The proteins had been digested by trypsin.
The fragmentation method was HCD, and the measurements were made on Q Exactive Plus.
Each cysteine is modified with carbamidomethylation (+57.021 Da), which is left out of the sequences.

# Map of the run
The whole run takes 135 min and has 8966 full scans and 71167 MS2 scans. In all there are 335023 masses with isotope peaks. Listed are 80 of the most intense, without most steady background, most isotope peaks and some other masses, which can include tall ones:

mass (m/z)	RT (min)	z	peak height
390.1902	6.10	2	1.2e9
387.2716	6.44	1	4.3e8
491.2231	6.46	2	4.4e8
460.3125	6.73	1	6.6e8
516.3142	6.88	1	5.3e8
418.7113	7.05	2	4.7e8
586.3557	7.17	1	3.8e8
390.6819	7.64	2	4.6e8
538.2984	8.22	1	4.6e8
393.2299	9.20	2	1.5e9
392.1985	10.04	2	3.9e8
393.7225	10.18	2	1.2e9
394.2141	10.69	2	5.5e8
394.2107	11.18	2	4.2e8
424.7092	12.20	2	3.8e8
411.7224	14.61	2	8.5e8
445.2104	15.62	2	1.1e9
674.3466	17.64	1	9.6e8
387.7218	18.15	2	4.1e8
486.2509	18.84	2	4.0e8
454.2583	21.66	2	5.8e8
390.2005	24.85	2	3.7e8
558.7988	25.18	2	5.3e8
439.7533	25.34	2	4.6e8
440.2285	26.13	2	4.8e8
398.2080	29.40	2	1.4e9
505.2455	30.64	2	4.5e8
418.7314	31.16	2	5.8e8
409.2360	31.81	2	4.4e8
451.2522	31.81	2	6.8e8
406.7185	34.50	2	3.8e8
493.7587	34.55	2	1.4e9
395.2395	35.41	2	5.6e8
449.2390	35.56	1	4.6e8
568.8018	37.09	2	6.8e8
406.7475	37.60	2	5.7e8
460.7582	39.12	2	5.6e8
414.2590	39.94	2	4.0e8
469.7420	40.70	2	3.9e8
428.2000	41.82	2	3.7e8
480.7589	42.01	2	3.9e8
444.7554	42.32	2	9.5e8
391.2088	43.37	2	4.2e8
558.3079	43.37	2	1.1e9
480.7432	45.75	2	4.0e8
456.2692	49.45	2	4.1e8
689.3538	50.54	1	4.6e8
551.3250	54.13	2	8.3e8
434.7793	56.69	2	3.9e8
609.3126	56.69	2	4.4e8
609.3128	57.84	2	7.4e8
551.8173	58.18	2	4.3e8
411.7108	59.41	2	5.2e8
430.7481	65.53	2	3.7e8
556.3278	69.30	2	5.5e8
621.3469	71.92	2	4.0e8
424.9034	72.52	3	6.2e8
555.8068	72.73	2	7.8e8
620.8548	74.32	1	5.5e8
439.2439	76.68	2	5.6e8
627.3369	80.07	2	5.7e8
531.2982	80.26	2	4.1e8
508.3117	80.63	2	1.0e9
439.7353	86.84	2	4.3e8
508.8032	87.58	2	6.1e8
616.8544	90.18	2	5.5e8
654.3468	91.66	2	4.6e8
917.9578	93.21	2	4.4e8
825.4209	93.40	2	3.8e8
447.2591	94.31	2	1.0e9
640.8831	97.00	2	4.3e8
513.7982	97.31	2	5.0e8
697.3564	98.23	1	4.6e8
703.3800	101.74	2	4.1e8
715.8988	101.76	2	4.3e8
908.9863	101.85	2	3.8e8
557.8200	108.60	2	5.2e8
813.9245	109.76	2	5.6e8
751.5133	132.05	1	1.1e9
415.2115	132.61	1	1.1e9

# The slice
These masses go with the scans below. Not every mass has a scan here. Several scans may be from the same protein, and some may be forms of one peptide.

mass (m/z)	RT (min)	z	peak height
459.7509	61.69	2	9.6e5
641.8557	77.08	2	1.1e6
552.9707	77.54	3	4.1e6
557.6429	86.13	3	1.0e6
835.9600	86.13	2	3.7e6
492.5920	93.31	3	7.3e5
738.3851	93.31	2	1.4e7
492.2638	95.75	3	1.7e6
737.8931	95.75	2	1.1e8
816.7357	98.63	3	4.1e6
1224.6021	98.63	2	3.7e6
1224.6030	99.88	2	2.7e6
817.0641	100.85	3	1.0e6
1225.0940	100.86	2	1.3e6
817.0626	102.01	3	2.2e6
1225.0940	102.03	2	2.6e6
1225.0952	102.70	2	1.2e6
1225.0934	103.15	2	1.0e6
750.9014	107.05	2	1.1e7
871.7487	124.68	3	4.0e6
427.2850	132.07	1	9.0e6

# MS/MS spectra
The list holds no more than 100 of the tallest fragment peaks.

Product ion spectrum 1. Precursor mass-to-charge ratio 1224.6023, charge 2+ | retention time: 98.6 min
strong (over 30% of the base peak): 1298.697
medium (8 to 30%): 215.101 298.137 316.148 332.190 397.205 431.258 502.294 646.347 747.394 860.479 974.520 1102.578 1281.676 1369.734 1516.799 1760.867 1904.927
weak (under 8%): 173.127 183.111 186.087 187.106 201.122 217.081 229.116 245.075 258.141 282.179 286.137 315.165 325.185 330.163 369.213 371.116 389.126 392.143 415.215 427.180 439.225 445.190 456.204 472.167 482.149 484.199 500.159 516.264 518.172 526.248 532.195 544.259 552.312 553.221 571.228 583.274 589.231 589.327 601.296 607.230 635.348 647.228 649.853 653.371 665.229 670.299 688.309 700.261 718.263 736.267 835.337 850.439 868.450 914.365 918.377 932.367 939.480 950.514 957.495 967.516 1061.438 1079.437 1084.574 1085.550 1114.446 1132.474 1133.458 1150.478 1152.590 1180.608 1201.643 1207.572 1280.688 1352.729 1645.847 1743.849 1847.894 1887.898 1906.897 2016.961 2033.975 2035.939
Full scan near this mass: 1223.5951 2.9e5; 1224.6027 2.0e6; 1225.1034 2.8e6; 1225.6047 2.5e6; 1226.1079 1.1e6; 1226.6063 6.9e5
Assignments: [(332.190, "y3"), (431.258, "y4"), (502.294, "y5"), (589.327, "y6"), (646.347, "y7"), (747.394, "y8"), (860.479, "y9"), (974.520, "y10"), (1102.578, "y11"), (1201.643, "y12"), (1298.697, "y13"), (649.853, "y13^2"), (1369.734, "y14"), (1516.799, "y15"), (1645.847, "y16"), (1760.867, "y17"), (1847.894, "y18"), (1904.927, "y19"), (2033.975, "y20"), (215.101, "b2"), (316.148, "b3"), (415.215, "b4"), (544.259, "b5"), (688.309, "b7"), (1079.437, "b10"), (1150.478, "b11"), (258.141, "y2-NH3"), (315.165, "y3-NH3"), (957.495, "y10-NH3"), (1084.574, "y11-H2O"), (1085.550, "y11-NH3"), (1280.688, "y13-H2O"), (1281.676, "y13-NH3"), (1743.849, "y17-NH3"), (1887.898, "y19-NH3"), (298.137, "b3-H2O"), (397.205, "b4-H2O"), (526.248, "b5-H2O"), (583.274, "b6-H2O"), (670.299, "b7-H2O"), (914.365, "b9-H2O"), (1061.438, "b10-H2O"), (1132.474, "b11-H2O"), (1133.458, "b11-NH3"), (187.106, "a2"), (516.264, "a5"), (173.127, "internal VT-CO"), (183.111, "internal VT-H2O"), (186.087, "internal GQ"), (201.122, "internal VT"), (217.081, "internal N[Deamidated]E-CO"), (229.116, "internal VE"), (245.075, "internal N[Deamidated]E"), (286.137, "internal VEG"), (325.185, "internal PVQ"), (330.163, "internal TVE"), (389.126, "internal EGSN[Deamidated]"), (392.143, "internal N[Deamidated]EF"), (439.225, "internal PVQN"), (552.312, "internal PVQNL")]
Likeliest peptide: DVTVEGSN[Deamidated]EFAPVQNLTGSAVGQK
Posterior probability: 0.99

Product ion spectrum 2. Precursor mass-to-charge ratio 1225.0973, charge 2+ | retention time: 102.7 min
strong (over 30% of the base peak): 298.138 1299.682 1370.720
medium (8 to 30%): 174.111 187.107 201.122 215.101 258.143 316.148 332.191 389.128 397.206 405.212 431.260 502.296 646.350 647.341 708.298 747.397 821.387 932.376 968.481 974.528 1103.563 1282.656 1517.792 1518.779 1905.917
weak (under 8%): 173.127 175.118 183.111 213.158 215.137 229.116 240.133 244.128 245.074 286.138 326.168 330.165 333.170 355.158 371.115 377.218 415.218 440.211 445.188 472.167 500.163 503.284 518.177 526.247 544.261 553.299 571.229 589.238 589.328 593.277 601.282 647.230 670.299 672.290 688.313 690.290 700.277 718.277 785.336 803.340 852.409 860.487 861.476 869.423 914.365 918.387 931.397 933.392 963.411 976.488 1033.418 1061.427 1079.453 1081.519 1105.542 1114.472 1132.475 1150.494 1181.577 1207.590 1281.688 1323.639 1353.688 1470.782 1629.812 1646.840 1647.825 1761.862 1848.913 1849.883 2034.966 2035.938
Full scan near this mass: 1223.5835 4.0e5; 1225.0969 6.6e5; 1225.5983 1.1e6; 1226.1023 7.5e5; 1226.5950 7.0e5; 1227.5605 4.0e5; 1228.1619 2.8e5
Relative to scan 1, the neutral mass is about 0.99 Da heavier. The peaks in common include that scan's y3, y4, y5, y6, y7, y8, y9 and y10. Moved by the same mass: that scan's y11 to 1103.563, y13 to 1299.682, y14 to 1370.720, y15 to 1517.792, y16 to 1646.840.
Assignments: [(332.191, "y3"), (431.260, "y4"), (502.296, "y5"), (589.328, "y6"), (646.350, "y7"), (747.397, "y8"), (860.487, "y9"), (974.528, "y10"), (1103.563, "y11"), (1299.682, "y13"), (1370.720, "y14"), (1517.792, "y15"), (1646.840, "y16"), (1761.862, "y17"), (1848.913, "y18"), (1905.917, "y19"), (2034.966, "y20"), (215.101, "b2"), (316.148, "b3"), (415.218, "b4"), (544.261, "b5"), (601.282, "b6"), (688.313, "b7"), (803.340, "b8"), (932.376, "b9"), (1079.453, "b10"), (1150.494, "b11"), (258.143, "y2-NH3"), (1281.688, "y13-H2O"), (1282.656, "y13-NH3"), (1353.688, "y14-NH3"), (1629.812, "y16-NH3"), (298.138, "b3-H2O"), (397.206, "b4-H2O"), (526.247, "b5-H2O"), (670.299, "b7-H2O"), (785.336, "b8-H2O"), (914.365, "b9-H2O"), (1061.427, "b10-H2O"), (1132.475, "b11-H2O"), (187.107, "a2"), (173.127, "internal VT-CO"), (183.111, "internal VT-H2O"), (201.122, "internal VT"), (215.137, "internal LT"), (229.116, "internal VE"), (245.074, "internal N[Deamidated]E"), (286.138, "internal VEG"), (326.168, "internal PVQ[Deamidated]"), (330.165, "internal TVE"), (389.128, "internal EGSN[Deamidated]"), (440.211, "internal PVQ[Deamidated]N"), (553.299, "internal PVQ[Deamidated]NL")]
Likeliest peptide: DVTVEGSN[Deamidated]EFAPVQ[Deamidated]NLTGSAVGQK
Posterior probability: 0.85

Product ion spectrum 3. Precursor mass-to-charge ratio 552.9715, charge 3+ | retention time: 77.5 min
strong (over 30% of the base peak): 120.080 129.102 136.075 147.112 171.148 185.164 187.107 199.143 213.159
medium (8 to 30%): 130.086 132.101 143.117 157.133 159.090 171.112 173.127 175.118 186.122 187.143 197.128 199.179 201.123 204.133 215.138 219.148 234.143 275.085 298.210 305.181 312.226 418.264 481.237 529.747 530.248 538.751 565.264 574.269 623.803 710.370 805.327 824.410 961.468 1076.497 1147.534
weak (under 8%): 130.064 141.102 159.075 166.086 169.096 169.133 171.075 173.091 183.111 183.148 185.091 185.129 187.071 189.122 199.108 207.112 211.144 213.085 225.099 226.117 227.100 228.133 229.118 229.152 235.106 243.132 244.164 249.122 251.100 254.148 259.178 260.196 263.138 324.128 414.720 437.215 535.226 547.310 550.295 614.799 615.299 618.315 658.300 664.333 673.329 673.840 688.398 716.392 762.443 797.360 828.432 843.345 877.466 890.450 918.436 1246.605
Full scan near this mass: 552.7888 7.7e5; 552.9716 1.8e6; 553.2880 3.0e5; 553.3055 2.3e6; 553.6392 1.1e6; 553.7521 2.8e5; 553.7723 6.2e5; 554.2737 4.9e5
Assignments: [(147.112, "y1"), (204.133, "y2"), (305.181, "y3"), (418.264, "y4"), (547.310, "y5"), (710.370, "y6"), (824.410, "y7"), (961.468, "y8"), (481.237, "y8^2"), (1076.497, "y9"), (538.751, "y9^2"), (1147.534, "y10"), (574.269, "y10^2"), (1246.605, "y11"), (623.803, "y11^2"), (213.159, "b2"), (312.226, "b3"), (129.102, "y1-H2O"), (130.086, "y1-NH3"), (186.122, "y2-H2O"), (187.107, "y2-NH3"), (201.123, "y4-NH3^2"), (529.747, "y9-H2O^2"), (565.264, "y10-H2O^2"), (614.799, "y11-H2O^2"), (664.333, "y12-H2O^2"), (185.164, "a2"), (143.117, "internal VA-CO"), (159.075, "internal TG"), (171.112, "internal VA"), (171.148, "internal VV-CO"), (187.071, "internal AN[Deamidated]"), (187.143, "internal LT-CO"), (197.128, "internal LT-H2O"), (199.143, "internal VV"), (215.138, "internal LT"), (243.132, "internal EL"), (298.210, "internal VVV"), (324.128, "internal AN[Deamidated]H"), (136.075, "imm Y"), (530.248, "y9-H2O^2 isotope"), (615.299, "y11-H2O^2 isotope")]
Likeliest peptide: VLVVVAN[Deamidated]HNYELTGK
Posterior probability: 0.99

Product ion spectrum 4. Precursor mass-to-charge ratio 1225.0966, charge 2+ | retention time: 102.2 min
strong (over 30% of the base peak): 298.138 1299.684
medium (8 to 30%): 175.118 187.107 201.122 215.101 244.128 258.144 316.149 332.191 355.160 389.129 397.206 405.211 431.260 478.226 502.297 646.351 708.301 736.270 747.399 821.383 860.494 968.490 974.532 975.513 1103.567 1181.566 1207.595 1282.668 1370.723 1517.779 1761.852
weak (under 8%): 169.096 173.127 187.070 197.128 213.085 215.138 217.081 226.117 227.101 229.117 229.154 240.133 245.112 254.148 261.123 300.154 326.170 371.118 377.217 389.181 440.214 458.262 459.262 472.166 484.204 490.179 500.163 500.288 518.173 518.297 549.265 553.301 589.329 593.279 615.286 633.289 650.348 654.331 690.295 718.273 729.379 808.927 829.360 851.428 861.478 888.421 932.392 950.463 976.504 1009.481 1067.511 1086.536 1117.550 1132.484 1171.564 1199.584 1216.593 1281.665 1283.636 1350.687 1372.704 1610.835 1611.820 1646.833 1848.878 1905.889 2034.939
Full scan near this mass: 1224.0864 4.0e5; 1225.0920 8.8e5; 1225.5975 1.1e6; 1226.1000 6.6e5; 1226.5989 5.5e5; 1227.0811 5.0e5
The same precursor as scan 2 and at about the same time. A modification may sit on another residue here, which would move the fragments between the two sites. Recurring here: that scan's y13, y14, y15, y16, y17, y18, y19 and y20.
Assignments: [(332.191, "y3"), (431.260, "y4"), (502.297, "y5"), (589.329, "y6"), (646.351, "y7"), (747.399, "y8"), (860.494, "y9"), (975.513, "y10"), (1103.567, "y11"), (1299.684, "y13"), (650.348, "y13^2"), (1370.723, "y14"), (1517.779, "y15"), (1646.833, "y16"), (1761.852, "y17"), (1848.878, "y18"), (1905.889, "y19"), (2034.939, "y20"), (1067.511, "y21^2"), (215.101, "b2"), (316.149, "b3"), (932.392, "b9"), (258.144, "y2-NH3"), (729.379, "y8-H2O"), (1086.536, "y11-NH3"), (1281.665, "y13-H2O"), (1282.668, "y13-NH3"), (1009.481, "y20-NH3^2"), (298.138, "b3-H2O"), (397.206, "b4-H2O"), (1132.484, "b11-H2O"), (187.107, "a2"), (169.096, "internal AP"), (173.127, "internal VT-CO"), (187.070, "internal EG"), (197.128, "internal PV"), (201.122, "internal VT"), (215.138, "internal LT"), (229.117, "internal VE"), (389.129, "internal EGSN[Deamidated]"), (440.214, "internal PVQN[Deamidated]")]
Likeliest peptide: DVTVEGSN[Deamidated]EFAPVQN[Deamidated]LTGSAVGQK
Posterior probability: 0.65
Lower-ranked matches: DVTVEGSN[Deamidated]EFAPVQ[Deamidated]NLTGSAVGQK [0.25]; DVTVEGSNEFAPVQN[Deamidated]LTGSAVGQK selected as M+1 [0.10]

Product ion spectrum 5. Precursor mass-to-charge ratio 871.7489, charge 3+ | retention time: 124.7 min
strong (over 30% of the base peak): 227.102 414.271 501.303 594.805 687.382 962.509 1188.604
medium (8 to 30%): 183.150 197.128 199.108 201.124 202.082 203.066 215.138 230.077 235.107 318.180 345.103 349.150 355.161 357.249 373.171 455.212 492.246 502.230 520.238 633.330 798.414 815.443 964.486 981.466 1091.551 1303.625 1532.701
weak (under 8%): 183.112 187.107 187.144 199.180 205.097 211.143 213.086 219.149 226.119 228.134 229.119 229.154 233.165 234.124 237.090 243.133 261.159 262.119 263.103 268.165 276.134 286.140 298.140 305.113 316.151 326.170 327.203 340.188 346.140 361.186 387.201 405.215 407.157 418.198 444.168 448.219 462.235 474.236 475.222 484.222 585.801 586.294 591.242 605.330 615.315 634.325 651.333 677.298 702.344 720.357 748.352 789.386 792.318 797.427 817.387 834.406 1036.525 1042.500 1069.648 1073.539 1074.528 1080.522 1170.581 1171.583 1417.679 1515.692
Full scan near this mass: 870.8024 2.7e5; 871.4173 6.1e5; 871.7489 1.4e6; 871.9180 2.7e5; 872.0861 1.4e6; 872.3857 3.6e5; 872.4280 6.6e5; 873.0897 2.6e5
Assignments: [(357.249, "y3"), (414.271, "y4"), (501.303, "y5"), (687.382, "y6"), (815.443, "y7"), (962.509, "y8"), (1091.551, "y9"), (1188.604, "y10"), (594.805, "y10^2"), (1303.625, "y11"), (1417.679, "y12"), (1532.701, "y13"), (203.066, "b2"), (316.151, "b3"), (373.171, "b4"), (520.238, "b5"), (633.330, "b6"), (720.357, "b7"), (834.406, "b8"), (981.466, "b9"), (797.427, "y7-H2O"), (798.414, "y7-NH3"), (1073.539, "y9-H2O"), (1074.528, "y9-NH3"), (1171.583, "y10-NH3"), (585.801, "y10-H2O^2"), (586.294, "y10-NH3^2"), (298.140, "b3-H2O"), (355.161, "b4-H2O"), (502.230, "b5-H2O"), (615.315, "b6-H2O"), (702.344, "b7-H2O"), (492.246, "a5"), (605.330, "a6"), (183.112, "internal LS-H2O"), (183.150, "internal PI-CO"), (199.108, "internal PE-CO"), (201.124, "internal LS"), (202.082, "internal SN"), (205.097, "internal GF"), (211.143, "internal PI"), (213.086, "internal DP"), (227.102, "internal PE"), (229.119, "internal DI"), (230.077, "internal DN"), (233.165, "internal FL-CO"), (234.124, "internal NF-CO"), (261.159, "internal FL"), (262.119, "internal NF"), (268.165, "internal GPI"), (276.134, "internal FQ"), (286.140, "internal DIG"), (318.180, "internal IGF"), (345.103, "internal DND"), (349.150, "internal SNF"), (361.186, "internal NFV"), (405.215, "internal GFLS"), (448.219, "internal SNFV"), (462.235, "internal FLSN")]
Likeliest peptide: SDIGFLSNFVDNDPEFQWSGPIK selected as M+1
Posterior probability: 0.99

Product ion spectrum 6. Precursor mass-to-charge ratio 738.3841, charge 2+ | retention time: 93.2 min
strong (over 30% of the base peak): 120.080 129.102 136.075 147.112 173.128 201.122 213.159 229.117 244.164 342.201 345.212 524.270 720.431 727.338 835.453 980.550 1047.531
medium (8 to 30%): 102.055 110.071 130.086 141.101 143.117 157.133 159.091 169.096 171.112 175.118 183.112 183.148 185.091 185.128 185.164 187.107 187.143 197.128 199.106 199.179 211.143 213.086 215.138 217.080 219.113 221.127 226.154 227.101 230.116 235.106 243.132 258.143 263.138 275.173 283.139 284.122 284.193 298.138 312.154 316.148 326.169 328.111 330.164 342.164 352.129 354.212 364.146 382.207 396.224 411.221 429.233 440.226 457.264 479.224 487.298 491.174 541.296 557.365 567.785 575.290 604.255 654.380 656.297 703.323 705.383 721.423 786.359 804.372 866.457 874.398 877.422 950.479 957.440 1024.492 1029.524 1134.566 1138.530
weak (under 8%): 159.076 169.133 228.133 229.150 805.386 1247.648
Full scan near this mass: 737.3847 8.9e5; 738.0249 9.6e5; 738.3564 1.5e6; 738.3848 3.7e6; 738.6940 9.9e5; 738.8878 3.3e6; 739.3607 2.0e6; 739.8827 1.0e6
Assignments: [(147.112, "y1"), (244.164, "y2"), (345.212, "y3"), (557.365, "y5"), (720.431, "y6"), (835.453, "y7"), (950.479, "y8"), (1047.531, "y9"), (524.270, "y9^2"), (1134.566, "y10"), (567.785, "y10^2"), (1247.648, "y11"), (229.117, "b2"), (342.201, "b3"), (429.233, "b4"), (129.102, "y1-H2O"), (130.086, "y1-NH3"), (226.154, "y2-H2O"), (1029.524, "y9-H2O"), (411.221, "b4-H2O"), (201.122, "a2"), (298.138, "internal DLS-H2O"), (316.148, "internal DLS"), (328.111, "internal PDN[Deamidated]"), (491.174, "internal PDN[Deamidated]Y"), (604.255, "internal PDN[Deamidated]YL"), (703.323, "internal PDN[Deamidated]YLV"), (136.075, "imm Y")]
Likeliest peptide: IDLSPDN[Deamidated]YLVTPK
Posterior probability: 0.98

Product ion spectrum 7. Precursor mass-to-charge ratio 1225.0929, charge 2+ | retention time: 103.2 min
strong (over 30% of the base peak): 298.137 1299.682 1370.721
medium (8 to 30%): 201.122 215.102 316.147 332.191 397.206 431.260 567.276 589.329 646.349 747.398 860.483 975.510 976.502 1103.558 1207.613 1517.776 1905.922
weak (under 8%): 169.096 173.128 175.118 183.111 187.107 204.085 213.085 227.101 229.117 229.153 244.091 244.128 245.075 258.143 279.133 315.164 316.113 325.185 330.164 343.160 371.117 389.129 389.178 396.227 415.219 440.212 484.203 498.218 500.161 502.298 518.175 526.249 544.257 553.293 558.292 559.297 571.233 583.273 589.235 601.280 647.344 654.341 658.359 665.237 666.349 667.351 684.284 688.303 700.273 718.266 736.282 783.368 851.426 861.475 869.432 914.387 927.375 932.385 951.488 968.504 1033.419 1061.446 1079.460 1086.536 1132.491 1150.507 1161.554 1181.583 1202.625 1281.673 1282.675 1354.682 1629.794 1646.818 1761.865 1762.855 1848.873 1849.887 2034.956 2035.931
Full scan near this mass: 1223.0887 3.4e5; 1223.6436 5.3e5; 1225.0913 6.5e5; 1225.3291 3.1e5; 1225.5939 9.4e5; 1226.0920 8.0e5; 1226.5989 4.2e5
The same precursor as scan 2 and at about the same time. A modification may sit on another residue here, which would move the fragments between the two sites. Recurring here: scan 2's y11, y13, y14, y15, y16, y17, y19 and y20.
Assignments: [(332.191, "y3"), (431.260, "y4"), (502.298, "y5"), (589.329, "y6"), (646.349, "y7"), (747.398, "y8"), (860.483, "y9"), (975.510, "y10"), (1103.558, "y11"), (1202.625, "y12"), (1299.682, "y13"), (1370.721, "y14"), (1517.776, "y15"), (1646.818, "y16"), (1761.865, "y17"), (1848.873, "y18"), (1905.922, "y19"), (2034.956, "y20"), (215.102, "b2"), (316.147, "b3"), (415.219, "b4"), (544.257, "b5"), (601.280, "b6"), (688.303, "b7"), (932.385, "b9"), (1079.460, "b10"), (1150.507, "b11"), (258.143, "y2-NH3"), (315.164, "y3-NH3"), (1086.536, "y11-NH3"), (1281.673, "y13-H2O"), (1282.675, "y13-NH3"), (1629.794, "y16-NH3"), (298.137, "b3-H2O"), (397.206, "b4-H2O"), (526.249, "b5-H2O"), (583.273, "b6-H2O"), (914.387, "b9-H2O"), (1061.446, "b10-H2O"), (1132.491, "b11-H2O"), (187.107, "a2"), (169.096, "internal AP"), (173.128, "internal VT-CO"), (183.111, "internal VT-H2O"), (201.122, "internal VT"), (229.117, "internal VE"), (244.091, "internal QN[Deamidated]"), (245.075, "internal N[Deamidated]E"), (325.185, "internal PVQ"), (330.164, "internal TVE"), (343.160, "internal VQN[Deamidated]"), (389.129, "internal EGSN[Deamidated]"), (440.212, "internal PVQN[Deamidated]"), (553.293, "internal PVQN[Deamidated]L"), (654.341, "internal PVQN[Deamidated]LT"), (1762.855, "y17 isotope"), (1849.887, "y18 isotope")]
Likeliest peptide: DVTVEGSN[Deamidated]EFAPVQN[Deamidated]LTGSAVGQK
Posterior probability: 0.98

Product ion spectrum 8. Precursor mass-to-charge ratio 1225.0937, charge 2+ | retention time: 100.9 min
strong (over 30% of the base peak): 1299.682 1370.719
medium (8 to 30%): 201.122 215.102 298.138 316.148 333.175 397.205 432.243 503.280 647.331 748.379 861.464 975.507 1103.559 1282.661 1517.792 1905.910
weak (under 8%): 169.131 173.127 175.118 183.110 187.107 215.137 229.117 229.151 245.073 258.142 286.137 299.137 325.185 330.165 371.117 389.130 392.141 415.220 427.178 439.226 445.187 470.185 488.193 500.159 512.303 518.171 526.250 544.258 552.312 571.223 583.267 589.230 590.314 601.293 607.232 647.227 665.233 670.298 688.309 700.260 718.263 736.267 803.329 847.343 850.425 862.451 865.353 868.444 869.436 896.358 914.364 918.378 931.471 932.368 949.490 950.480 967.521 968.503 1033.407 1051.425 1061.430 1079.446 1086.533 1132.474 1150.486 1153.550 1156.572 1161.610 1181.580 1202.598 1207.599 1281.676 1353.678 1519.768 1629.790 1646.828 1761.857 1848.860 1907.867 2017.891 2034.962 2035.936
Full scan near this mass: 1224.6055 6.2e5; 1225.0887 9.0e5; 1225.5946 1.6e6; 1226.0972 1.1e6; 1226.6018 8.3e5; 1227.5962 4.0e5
The same precursor as scan 7, but 2 min earlier. A modification may sit on another residue here, which would move the fragments between the two sites. Shared peaks include scan 7's y11, y13, y14, y15, y16, y17, y19 and y20.
Assignments: [(333.175, "y3"), (432.243, "y4"), (503.280, "y5"), (590.314, "y6"), (647.331, "y7"), (748.379, "y8"), (861.464, "y9"), (975.507, "y10"), (1103.559, "y11"), (1299.682, "y13"), (1370.719, "y14"), (1517.792, "y15"), (1646.828, "y16"), (1761.857, "y17"), (1905.910, "y19"), (2034.962, "y20"), (215.102, "b2"), (316.148, "b3"), (415.220, "b4"), (544.258, "b5"), (688.309, "b7"), (803.329, "b8"), (1079.446, "b10"), (1150.486, "b11"), (258.142, "y2-H2O"), (1086.533, "y11-NH3"), (1281.676, "y13-H2O"), (1282.661, "y13-NH3"), (1629.790, "y16-NH3"), (298.138, "b3-H2O"), (397.205, "b4-H2O"), (526.250, "b5-H2O"), (583.267, "b6-H2O"), (670.298, "b7-H2O"), (914.364, "b9-H2O"), (1061.430, "b10-H2O"), (1132.474, "b11-H2O"), (187.107, "a2"), (173.127, "internal VT-CO"), (183.110, "internal VT-H2O"), (201.122, "internal VT"), (215.137, "internal LT"), (229.117, "internal VE"), (245.073, "internal N[Deamidated]E"), (286.137, "internal VEG"), (325.185, "internal PVQ"), (330.165, "internal TVE"), (389.130, "internal EGSN[Deamidated]"), (392.141, "internal N[Deamidated]EF"), (439.226, "internal PVQN"), (552.312, "internal PVQNL")]
Likeliest peptide: DVTVEGSN[Deamidated]EFAPVQNLTGSAVGQ[Deamidated]K
Posterior probability: 0.99

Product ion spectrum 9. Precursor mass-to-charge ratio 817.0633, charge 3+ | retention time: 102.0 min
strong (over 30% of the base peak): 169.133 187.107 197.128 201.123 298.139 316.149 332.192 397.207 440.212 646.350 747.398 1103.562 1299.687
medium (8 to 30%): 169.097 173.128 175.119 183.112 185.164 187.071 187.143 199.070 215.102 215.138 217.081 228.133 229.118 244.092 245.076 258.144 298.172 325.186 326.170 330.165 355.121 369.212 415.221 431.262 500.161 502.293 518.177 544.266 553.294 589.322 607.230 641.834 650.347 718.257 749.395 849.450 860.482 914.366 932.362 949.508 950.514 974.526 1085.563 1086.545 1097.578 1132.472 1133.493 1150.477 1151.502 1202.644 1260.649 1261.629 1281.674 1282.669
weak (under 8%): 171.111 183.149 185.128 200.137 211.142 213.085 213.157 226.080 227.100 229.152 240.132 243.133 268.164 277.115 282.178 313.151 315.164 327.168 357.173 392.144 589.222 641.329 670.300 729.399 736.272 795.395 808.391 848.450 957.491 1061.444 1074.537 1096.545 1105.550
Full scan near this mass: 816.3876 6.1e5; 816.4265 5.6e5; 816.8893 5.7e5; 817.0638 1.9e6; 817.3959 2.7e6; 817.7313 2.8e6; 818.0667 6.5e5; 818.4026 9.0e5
Same neutral mass as scan 7, at another charge. A modification may sit on another residue here, which would move the fragments between the two sites. Shared peaks include that scan's y5, y6, y7, y8, y9, y11, y12 and y13.
Assignments: [(332.192, "y3"), (431.262, "y4"), (502.293, "y5"), (589.322, "y6"), (646.350, "y7"), (747.398, "y8"), (860.482, "y9"), (974.526, "y10"), (1103.562, "y11"), (1202.644, "y12"), (1299.687, "y13"), (650.347, "y13^2"), (215.102, "b2"), (316.149, "b3"), (415.221, "b4"), (544.266, "b5"), (1150.477, "b11"), (258.144, "y2-NH3"), (315.164, "y3-NH3"), (729.399, "y8-H2O"), (957.491, "y10-NH3"), (1085.563, "y11-H2O"), (1086.545, "y11-NH3"), (1281.674, "y13-H2O"), (1282.669, "y13-NH3"), (641.834, "y13-NH3^2"), (298.139, "b3-H2O"), (397.207, "b4-H2O"), (670.300, "b7-H2O"), (914.366, "b9-H2O"), (1061.444, "b10-H2O"), (1132.472, "b11-H2O"), (187.107, "a2"), (169.097, "internal AP"), (169.133, "internal PV-CO"), (171.111, "internal AV"), (173.128, "internal VT-CO"), (183.112, "internal VT-H2O"), (187.071, "internal EG"), (187.143, "internal LT-CO"), (197.128, "internal PV"), (200.137, "internal NL-CO"), (201.123, "internal VT"), (215.138, "internal LT"), (217.081, "internal N[Deamidated]E-CO"), (228.133, "internal NL"), (229.118, "internal VE"), (244.092, "internal Q[Deamidated]N"), (245.076, "internal N[Deamidated]E"), (268.164, "internal APV"), (277.115, "internal EF"), (326.170, "internal PVQ[Deamidated]"), (330.165, "internal TVE"), (357.173, "internal Q[Deamidated]NL"), (392.144, "internal N[Deamidated]EF"), (440.212, "internal PVQ[Deamidated]N"), (553.294, "internal PVQ[Deamidated]NL")]
Likeliest peptide: DVTVEGSN[Deamidated]EFAPVQ[Deamidated]NLTGSAVGQK
Posterior probability: 0.90

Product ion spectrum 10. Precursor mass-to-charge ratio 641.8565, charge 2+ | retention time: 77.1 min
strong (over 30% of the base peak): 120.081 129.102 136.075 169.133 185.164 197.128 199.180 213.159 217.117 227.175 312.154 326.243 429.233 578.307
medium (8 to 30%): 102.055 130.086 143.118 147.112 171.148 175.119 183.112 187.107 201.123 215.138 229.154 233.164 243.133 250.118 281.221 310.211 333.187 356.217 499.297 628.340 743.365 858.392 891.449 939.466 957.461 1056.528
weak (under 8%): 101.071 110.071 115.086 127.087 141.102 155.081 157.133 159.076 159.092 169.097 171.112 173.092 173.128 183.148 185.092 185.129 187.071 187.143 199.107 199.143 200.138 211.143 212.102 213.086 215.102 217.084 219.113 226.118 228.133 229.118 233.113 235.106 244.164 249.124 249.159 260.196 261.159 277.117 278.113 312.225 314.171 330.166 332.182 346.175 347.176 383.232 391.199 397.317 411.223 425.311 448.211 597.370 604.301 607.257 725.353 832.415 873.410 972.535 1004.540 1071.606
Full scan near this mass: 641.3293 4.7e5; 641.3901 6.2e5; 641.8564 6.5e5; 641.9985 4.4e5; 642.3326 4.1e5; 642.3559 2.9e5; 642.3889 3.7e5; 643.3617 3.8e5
Assignments: [(175.119, "y1"), (499.297, "y4"), (628.340, "y5"), (743.365, "y6"), (858.392, "y7"), (957.461, "y8"), (1056.528, "y9"), (227.175, "b2"), (326.243, "b3"), (425.311, "b4"), (725.353, "y6-H2O"), (199.180, "a2"), (397.317, "a4"), (312.225, "internal LVV"), (314.171, "internal VVD"), (102.055, "imm E")]
Likeliest peptide: LLVVDDEPNIR
Posterior probability: 0.99

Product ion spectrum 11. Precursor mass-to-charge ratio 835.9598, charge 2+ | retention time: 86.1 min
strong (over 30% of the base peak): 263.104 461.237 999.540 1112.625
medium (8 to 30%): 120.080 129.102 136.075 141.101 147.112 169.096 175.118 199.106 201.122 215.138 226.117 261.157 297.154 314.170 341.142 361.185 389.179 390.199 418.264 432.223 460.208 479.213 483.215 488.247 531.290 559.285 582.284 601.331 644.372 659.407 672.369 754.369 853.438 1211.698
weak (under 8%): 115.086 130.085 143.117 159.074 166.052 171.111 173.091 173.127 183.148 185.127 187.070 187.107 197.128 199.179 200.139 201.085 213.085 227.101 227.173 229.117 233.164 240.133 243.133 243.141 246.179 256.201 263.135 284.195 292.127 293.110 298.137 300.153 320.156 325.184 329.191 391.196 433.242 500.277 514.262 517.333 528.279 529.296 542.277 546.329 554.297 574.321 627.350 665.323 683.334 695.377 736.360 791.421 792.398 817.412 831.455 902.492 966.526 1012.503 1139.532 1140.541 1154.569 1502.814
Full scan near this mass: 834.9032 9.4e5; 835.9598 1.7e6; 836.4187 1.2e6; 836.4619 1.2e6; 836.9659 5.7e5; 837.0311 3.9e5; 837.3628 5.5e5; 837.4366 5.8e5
Assignments: [(147.112, "y1"), (246.179, "y2"), (418.264, "y4"), (517.333, "y5"), (659.407, "y7"), (831.455, "y9"), (902.492, "y10"), (999.540, "y11"), (500.277, "y11^2"), (1112.625, "y12"), (1211.698, "y13"), (1502.814, "y16"), (169.096, "b2"), (240.133, "b3"), (297.154, "b4"), (559.285, "b6"), (672.369, "b7"), (1012.503, "b11"), (1154.569, "b13"), (129.102, "y1-H2O"), (130.085, "y1-NH3"), (141.101, "a2"), (531.290, "a6"), (644.372, "a7"), (226.117, "internal PAG"), (292.127, "internal AGY"), (341.142, "internal PAGD"), (389.179, "internal PAGY"), (391.196, "internal AGYV"), (433.242, "internal GYVL"), (483.215, "internal PAGDAA"), (488.247, "internal PAGYV"), (601.331, "internal PAGYVL"), (136.075, "imm Y")]
Likeliest peptide: APAGYVLPAGDAAVTAVK
Posterior probability: 0.99

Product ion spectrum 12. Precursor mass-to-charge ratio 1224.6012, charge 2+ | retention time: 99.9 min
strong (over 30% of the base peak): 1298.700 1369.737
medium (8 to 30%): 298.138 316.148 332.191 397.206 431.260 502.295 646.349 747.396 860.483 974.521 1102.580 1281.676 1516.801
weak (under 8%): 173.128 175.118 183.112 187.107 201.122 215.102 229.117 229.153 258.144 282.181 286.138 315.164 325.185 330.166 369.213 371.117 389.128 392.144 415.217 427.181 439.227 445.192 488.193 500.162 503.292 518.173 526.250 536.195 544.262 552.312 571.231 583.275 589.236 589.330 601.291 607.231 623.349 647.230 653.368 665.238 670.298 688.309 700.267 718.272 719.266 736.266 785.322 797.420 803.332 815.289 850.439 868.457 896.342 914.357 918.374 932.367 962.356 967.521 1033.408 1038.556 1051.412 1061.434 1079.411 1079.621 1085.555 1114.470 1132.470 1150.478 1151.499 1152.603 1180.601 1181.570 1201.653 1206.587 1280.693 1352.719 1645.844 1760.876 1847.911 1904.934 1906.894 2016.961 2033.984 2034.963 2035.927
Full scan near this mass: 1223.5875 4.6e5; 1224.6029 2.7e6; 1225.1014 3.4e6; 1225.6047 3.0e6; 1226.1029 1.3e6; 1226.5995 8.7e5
Same precursor as scan 1. The peaks in common include scan 1's y13, y14, y15, y16, y17, y18, y19 and y20.
Assignments: [(332.191, "y3"), (431.260, "y4"), (502.295, "y5"), (589.330, "y6"), (646.349, "y7"), (747.396, "y8"), (860.483, "y9"), (974.521, "y10"), (1102.580, "y11"), (1201.653, "y12"), (1298.700, "y13"), (1369.737, "y14"), (1516.801, "y15"), (1645.844, "y16"), (1760.876, "y17"), (1847.911, "y18"), (1904.934, "y19"), (2033.984, "y20"), (215.102, "b2"), (316.148, "b3"), (415.217, "b4"), (544.262, "b5"), (688.309, "b7"), (803.332, "b8"), (1150.478, "b11"), (258.144, "y2-NH3"), (315.164, "y3-NH3"), (1085.555, "y11-NH3"), (1280.693, "y13-H2O"), (1281.676, "y13-NH3"), (1352.719, "y14-NH3"), (2016.961, "y20-NH3"), (298.138, "b3-H2O"), (397.206, "b4-H2O"), (526.250, "b5-H2O"), (583.275, "b6-H2O"), (670.298, "b7-H2O"), (785.322, "b8-H2O"), (1061.434, "b10-H2O"), (1132.470, "b11-H2O"), (187.107, "a2"), (173.128, "internal VT-CO"), (183.112, "internal VT-H2O"), (201.122, "internal VT"), (229.117, "internal VE"), (286.138, "internal VEG"), (325.185, "internal PVQ"), (330.166, "internal TVE"), (389.128, "internal EGSN[Deamidated]"), (392.144, "internal N[Deamidated]EF"), (439.227, "internal PVQN"), (552.312, "internal PVQNL")]
Likeliest peptide: DVTVEGSN[Deamidated]EFAPVQNLTGSAVGQK
Posterior probability: 0.99

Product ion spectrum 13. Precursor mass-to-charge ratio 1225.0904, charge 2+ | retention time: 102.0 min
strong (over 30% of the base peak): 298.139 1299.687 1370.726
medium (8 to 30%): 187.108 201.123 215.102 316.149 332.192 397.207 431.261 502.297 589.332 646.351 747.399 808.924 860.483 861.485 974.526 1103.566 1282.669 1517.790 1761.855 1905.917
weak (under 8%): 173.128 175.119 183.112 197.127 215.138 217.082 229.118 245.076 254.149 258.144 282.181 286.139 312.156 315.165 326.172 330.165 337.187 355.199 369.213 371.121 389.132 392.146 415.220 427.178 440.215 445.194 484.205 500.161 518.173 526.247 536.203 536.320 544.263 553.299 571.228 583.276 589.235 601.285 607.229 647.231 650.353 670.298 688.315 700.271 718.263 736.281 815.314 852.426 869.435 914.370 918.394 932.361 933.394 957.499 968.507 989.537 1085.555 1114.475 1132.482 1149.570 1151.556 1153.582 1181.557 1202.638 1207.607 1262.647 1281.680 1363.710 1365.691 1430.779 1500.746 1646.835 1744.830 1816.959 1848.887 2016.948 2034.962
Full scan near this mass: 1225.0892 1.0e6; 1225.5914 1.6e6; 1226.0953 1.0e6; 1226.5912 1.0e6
Same neutral mass as scan 9, at another charge and at about the same time. Shared peaks include scan 9's y7, y8, y9, y10, y11, y12, y13 and y13^2.
Assignments: [(332.192, "y3"), (431.261, "y4"), (502.297, "y5"), (589.332, "y6"), (646.351, "y7"), (747.399, "y8"), (860.483, "y9"), (974.526, "y10"), (1103.566, "y11"), (1202.638, "y12"), (1299.687, "y13"), (650.353, "y13^2"), (1370.726, "y14"), (1517.790, "y15"), (1646.835, "y16"), (1761.855, "y17"), (1848.887, "y18"), (1905.917, "y19"), (2034.962, "y20"), (215.102, "b2"), (316.149, "b3"), (415.220, "b4"), (544.263, "b5"), (601.285, "b6"), (688.315, "b7"), (258.144, "y2-NH3"), (315.165, "y3-NH3"), (957.499, "y10-NH3"), (1085.555, "y11-H2O"), (1281.680, "y13-H2O"), (1282.669, "y13-NH3"), (1744.830, "y17-NH3"), (2016.948, "y20-H2O"), (298.139, "b3-H2O"), (397.207, "b4-H2O"), (526.247, "b5-H2O"), (583.276, "b6-H2O"), (670.298, "b7-H2O"), (914.370, "b9-H2O"), (1132.482, "b11-H2O"), (187.108, "a2"), (173.128, "internal VT-CO"), (183.112, "internal VT-H2O"), (197.127, "internal PV"), (201.123, "internal VT"), (215.138, "internal LT"), (217.082, "internal N[Deamidated]E-CO"), (229.118, "internal VE"), (245.076, "internal N[Deamidated]E"), (286.139, "internal VEG"), (312.156, "internal TVE-H2O"), (326.172, "internal PVQ[Deamidated]"), (330.165, "internal TVE"), (389.132, "internal EGSN[Deamidated]"), (392.146, "internal N[Deamidated]EF"), (440.215, "internal PVQ[Deamidated]N"), (553.299, "internal PVQ[Deamidated]NL")]
Likeliest peptide: DVTVEGSN[Deamidated]EFAPVQ[Deamidated]NLTGSAVGQK
Posterior probability: 0.98

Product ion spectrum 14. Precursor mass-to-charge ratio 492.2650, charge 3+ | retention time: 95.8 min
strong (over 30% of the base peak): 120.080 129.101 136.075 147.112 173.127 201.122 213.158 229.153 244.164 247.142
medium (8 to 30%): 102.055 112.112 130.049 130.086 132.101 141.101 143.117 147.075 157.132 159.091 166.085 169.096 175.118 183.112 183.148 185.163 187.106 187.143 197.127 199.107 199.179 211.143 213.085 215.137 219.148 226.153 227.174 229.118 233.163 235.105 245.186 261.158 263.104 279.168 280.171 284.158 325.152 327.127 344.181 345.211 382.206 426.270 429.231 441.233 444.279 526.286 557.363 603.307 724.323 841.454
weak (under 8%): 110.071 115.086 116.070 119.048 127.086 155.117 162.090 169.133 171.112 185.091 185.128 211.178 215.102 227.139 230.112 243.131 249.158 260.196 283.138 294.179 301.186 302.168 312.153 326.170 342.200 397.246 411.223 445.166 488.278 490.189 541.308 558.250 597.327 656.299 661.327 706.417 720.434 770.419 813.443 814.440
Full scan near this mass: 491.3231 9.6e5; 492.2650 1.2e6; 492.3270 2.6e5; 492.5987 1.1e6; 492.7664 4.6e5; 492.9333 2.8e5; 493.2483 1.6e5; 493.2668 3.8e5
Against scan 6, the neutral mass is about 0.98 Da lighter. The peaks in common include scan 6's b2, b3, b4, y1, y2, y3 and y5.
Assignments: [(147.112, "y1"), (244.164, "y2"), (345.211, "y3"), (444.279, "y4"), (557.363, "y5"), (229.118, "b2"), (342.200, "b3"), (429.231, "b4"), (526.286, "b5"), (129.101, "y1-H2O"), (130.086, "y1-NH3"), (226.153, "y2-H2O"), (227.139, "y2-NH3"), (426.270, "y4-H2O"), (411.223, "b4-H2O"), (201.122, "a2"), (327.127, "internal PDN"), (490.189, "internal PDNY"), (136.075, "imm Y")]
Likeliest peptide: IDLSPDNYLVTPK
Posterior probability: 0.99

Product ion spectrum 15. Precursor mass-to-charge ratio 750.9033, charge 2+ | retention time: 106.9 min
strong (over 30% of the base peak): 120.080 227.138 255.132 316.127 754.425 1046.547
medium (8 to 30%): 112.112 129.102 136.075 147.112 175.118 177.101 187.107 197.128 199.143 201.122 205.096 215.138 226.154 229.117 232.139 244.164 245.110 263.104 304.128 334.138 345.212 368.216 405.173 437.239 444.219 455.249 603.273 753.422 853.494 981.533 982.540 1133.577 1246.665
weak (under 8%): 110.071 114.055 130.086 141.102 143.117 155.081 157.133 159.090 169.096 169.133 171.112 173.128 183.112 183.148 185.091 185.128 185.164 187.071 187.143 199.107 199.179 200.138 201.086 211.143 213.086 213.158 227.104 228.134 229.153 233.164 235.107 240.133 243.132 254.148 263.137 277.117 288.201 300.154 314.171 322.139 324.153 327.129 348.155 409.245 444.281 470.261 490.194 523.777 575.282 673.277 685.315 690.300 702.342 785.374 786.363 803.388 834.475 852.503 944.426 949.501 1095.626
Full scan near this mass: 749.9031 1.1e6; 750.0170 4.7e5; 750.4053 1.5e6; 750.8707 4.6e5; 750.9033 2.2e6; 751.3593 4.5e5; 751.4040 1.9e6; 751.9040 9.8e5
Against scan 14, the neutral mass is about 26.02 Da heavier. Shared peaks include scan 14's y1, y2, y3 and y4. Shifted by that mass: scan 14's b2 to 255.132, b3 to 368.216, b4 to 455.249.
Assignments: [(147.112, "y1"), (244.164, "y2"), (345.212, "y3"), (444.281, "y4"), (834.475, "y7"), (949.501, "y8"), (1046.547, "y9"), (523.777, "y9^2"), (1133.577, "y10"), (1246.665, "y11"), (255.132, "b2"), (368.216, "b3"), (455.249, "b4"), (944.426, "b8"), (129.102, "y1-H2O"), (130.086, "y1-NH3"), (226.154, "y2-H2O"), (437.239, "b4-H2O"), (112.112, "a1"), (227.138, "a2"), (327.129, "internal PDN"), (490.194, "internal PDNY"), (603.273, "internal PDNYL"), (702.342, "internal PDNYLV"), (136.075, "imm Y")]
Likeliest peptide: [Delta:H(2)C(2)]-IDLSPDNYLVTPK
Posterior probability: 0.85

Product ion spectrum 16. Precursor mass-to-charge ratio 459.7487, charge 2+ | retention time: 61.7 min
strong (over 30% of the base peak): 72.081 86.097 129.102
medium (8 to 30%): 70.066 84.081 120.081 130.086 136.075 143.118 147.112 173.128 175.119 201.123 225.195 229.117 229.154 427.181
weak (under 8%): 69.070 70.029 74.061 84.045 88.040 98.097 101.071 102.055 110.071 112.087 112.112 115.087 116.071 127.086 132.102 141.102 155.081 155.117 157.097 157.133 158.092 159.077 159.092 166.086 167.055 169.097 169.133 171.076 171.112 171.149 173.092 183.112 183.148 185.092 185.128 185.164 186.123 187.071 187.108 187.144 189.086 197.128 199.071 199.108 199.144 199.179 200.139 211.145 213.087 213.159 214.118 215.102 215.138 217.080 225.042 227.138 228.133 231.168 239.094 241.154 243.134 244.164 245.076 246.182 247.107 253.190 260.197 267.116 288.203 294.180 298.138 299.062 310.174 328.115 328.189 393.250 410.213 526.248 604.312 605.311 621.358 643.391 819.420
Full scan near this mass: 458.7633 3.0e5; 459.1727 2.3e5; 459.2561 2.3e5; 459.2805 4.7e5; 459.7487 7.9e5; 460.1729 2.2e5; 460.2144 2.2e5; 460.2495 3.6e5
Assignments: -
Likeliest peptide: no peptide assigned

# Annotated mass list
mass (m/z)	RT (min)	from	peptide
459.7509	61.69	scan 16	unassigned
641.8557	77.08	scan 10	LLVVDDEPNIR
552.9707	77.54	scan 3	VLVVVAN[Deamidated]HNYELTGK
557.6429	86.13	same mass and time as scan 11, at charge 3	APAGYVLPAGDAAVTAVK
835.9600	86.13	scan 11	APAGYVLPAGDAAVTAVK
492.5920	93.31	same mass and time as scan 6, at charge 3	IDLSPDN[Deamidated]YLVTPK
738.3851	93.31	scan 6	IDLSPDN[Deamidated]YLVTPK
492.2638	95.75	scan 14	IDLSPDNYLVTPK
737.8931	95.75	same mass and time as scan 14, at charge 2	IDLSPDNYLVTPK
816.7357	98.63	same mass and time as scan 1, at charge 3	DVTVEGSN[Deamidated]EFAPVQNLTGSAVGQK
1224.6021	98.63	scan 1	DVTVEGSN[Deamidated]EFAPVQNLTGSAVGQK
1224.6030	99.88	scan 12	DVTVEGSN[Deamidated]EFAPVQNLTGSAVGQK
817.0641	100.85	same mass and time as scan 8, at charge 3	DVTVEGSN[Deamidated]EFAPVQNLTGSAVGQ[Deamidated]K
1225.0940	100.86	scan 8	DVTVEGSN[Deamidated]EFAPVQNLTGSAVGQ[Deamidated]K
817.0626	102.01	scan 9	DVTVEGSN[Deamidated]EFAPVQ[Deamidated]NLTGSAVGQK
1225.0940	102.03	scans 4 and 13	DVTVEGSN[Deamidated]EFAPVQ[Deamidated]NLTGSAVGQK
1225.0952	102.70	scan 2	DVTVEGSN[Deamidated]EFAPVQ[Deamidated]NLTGSAVGQK
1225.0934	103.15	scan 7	DVTVEGSN[Deamidated]EFAPVQN[Deamidated]LTGSAVGQK
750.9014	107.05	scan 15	[Delta:H(2)C(2)]-IDLSPDNYLVTPK
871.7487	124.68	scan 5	SDIGFLSNFVDNDPEFQWSGPIK selected as M+1
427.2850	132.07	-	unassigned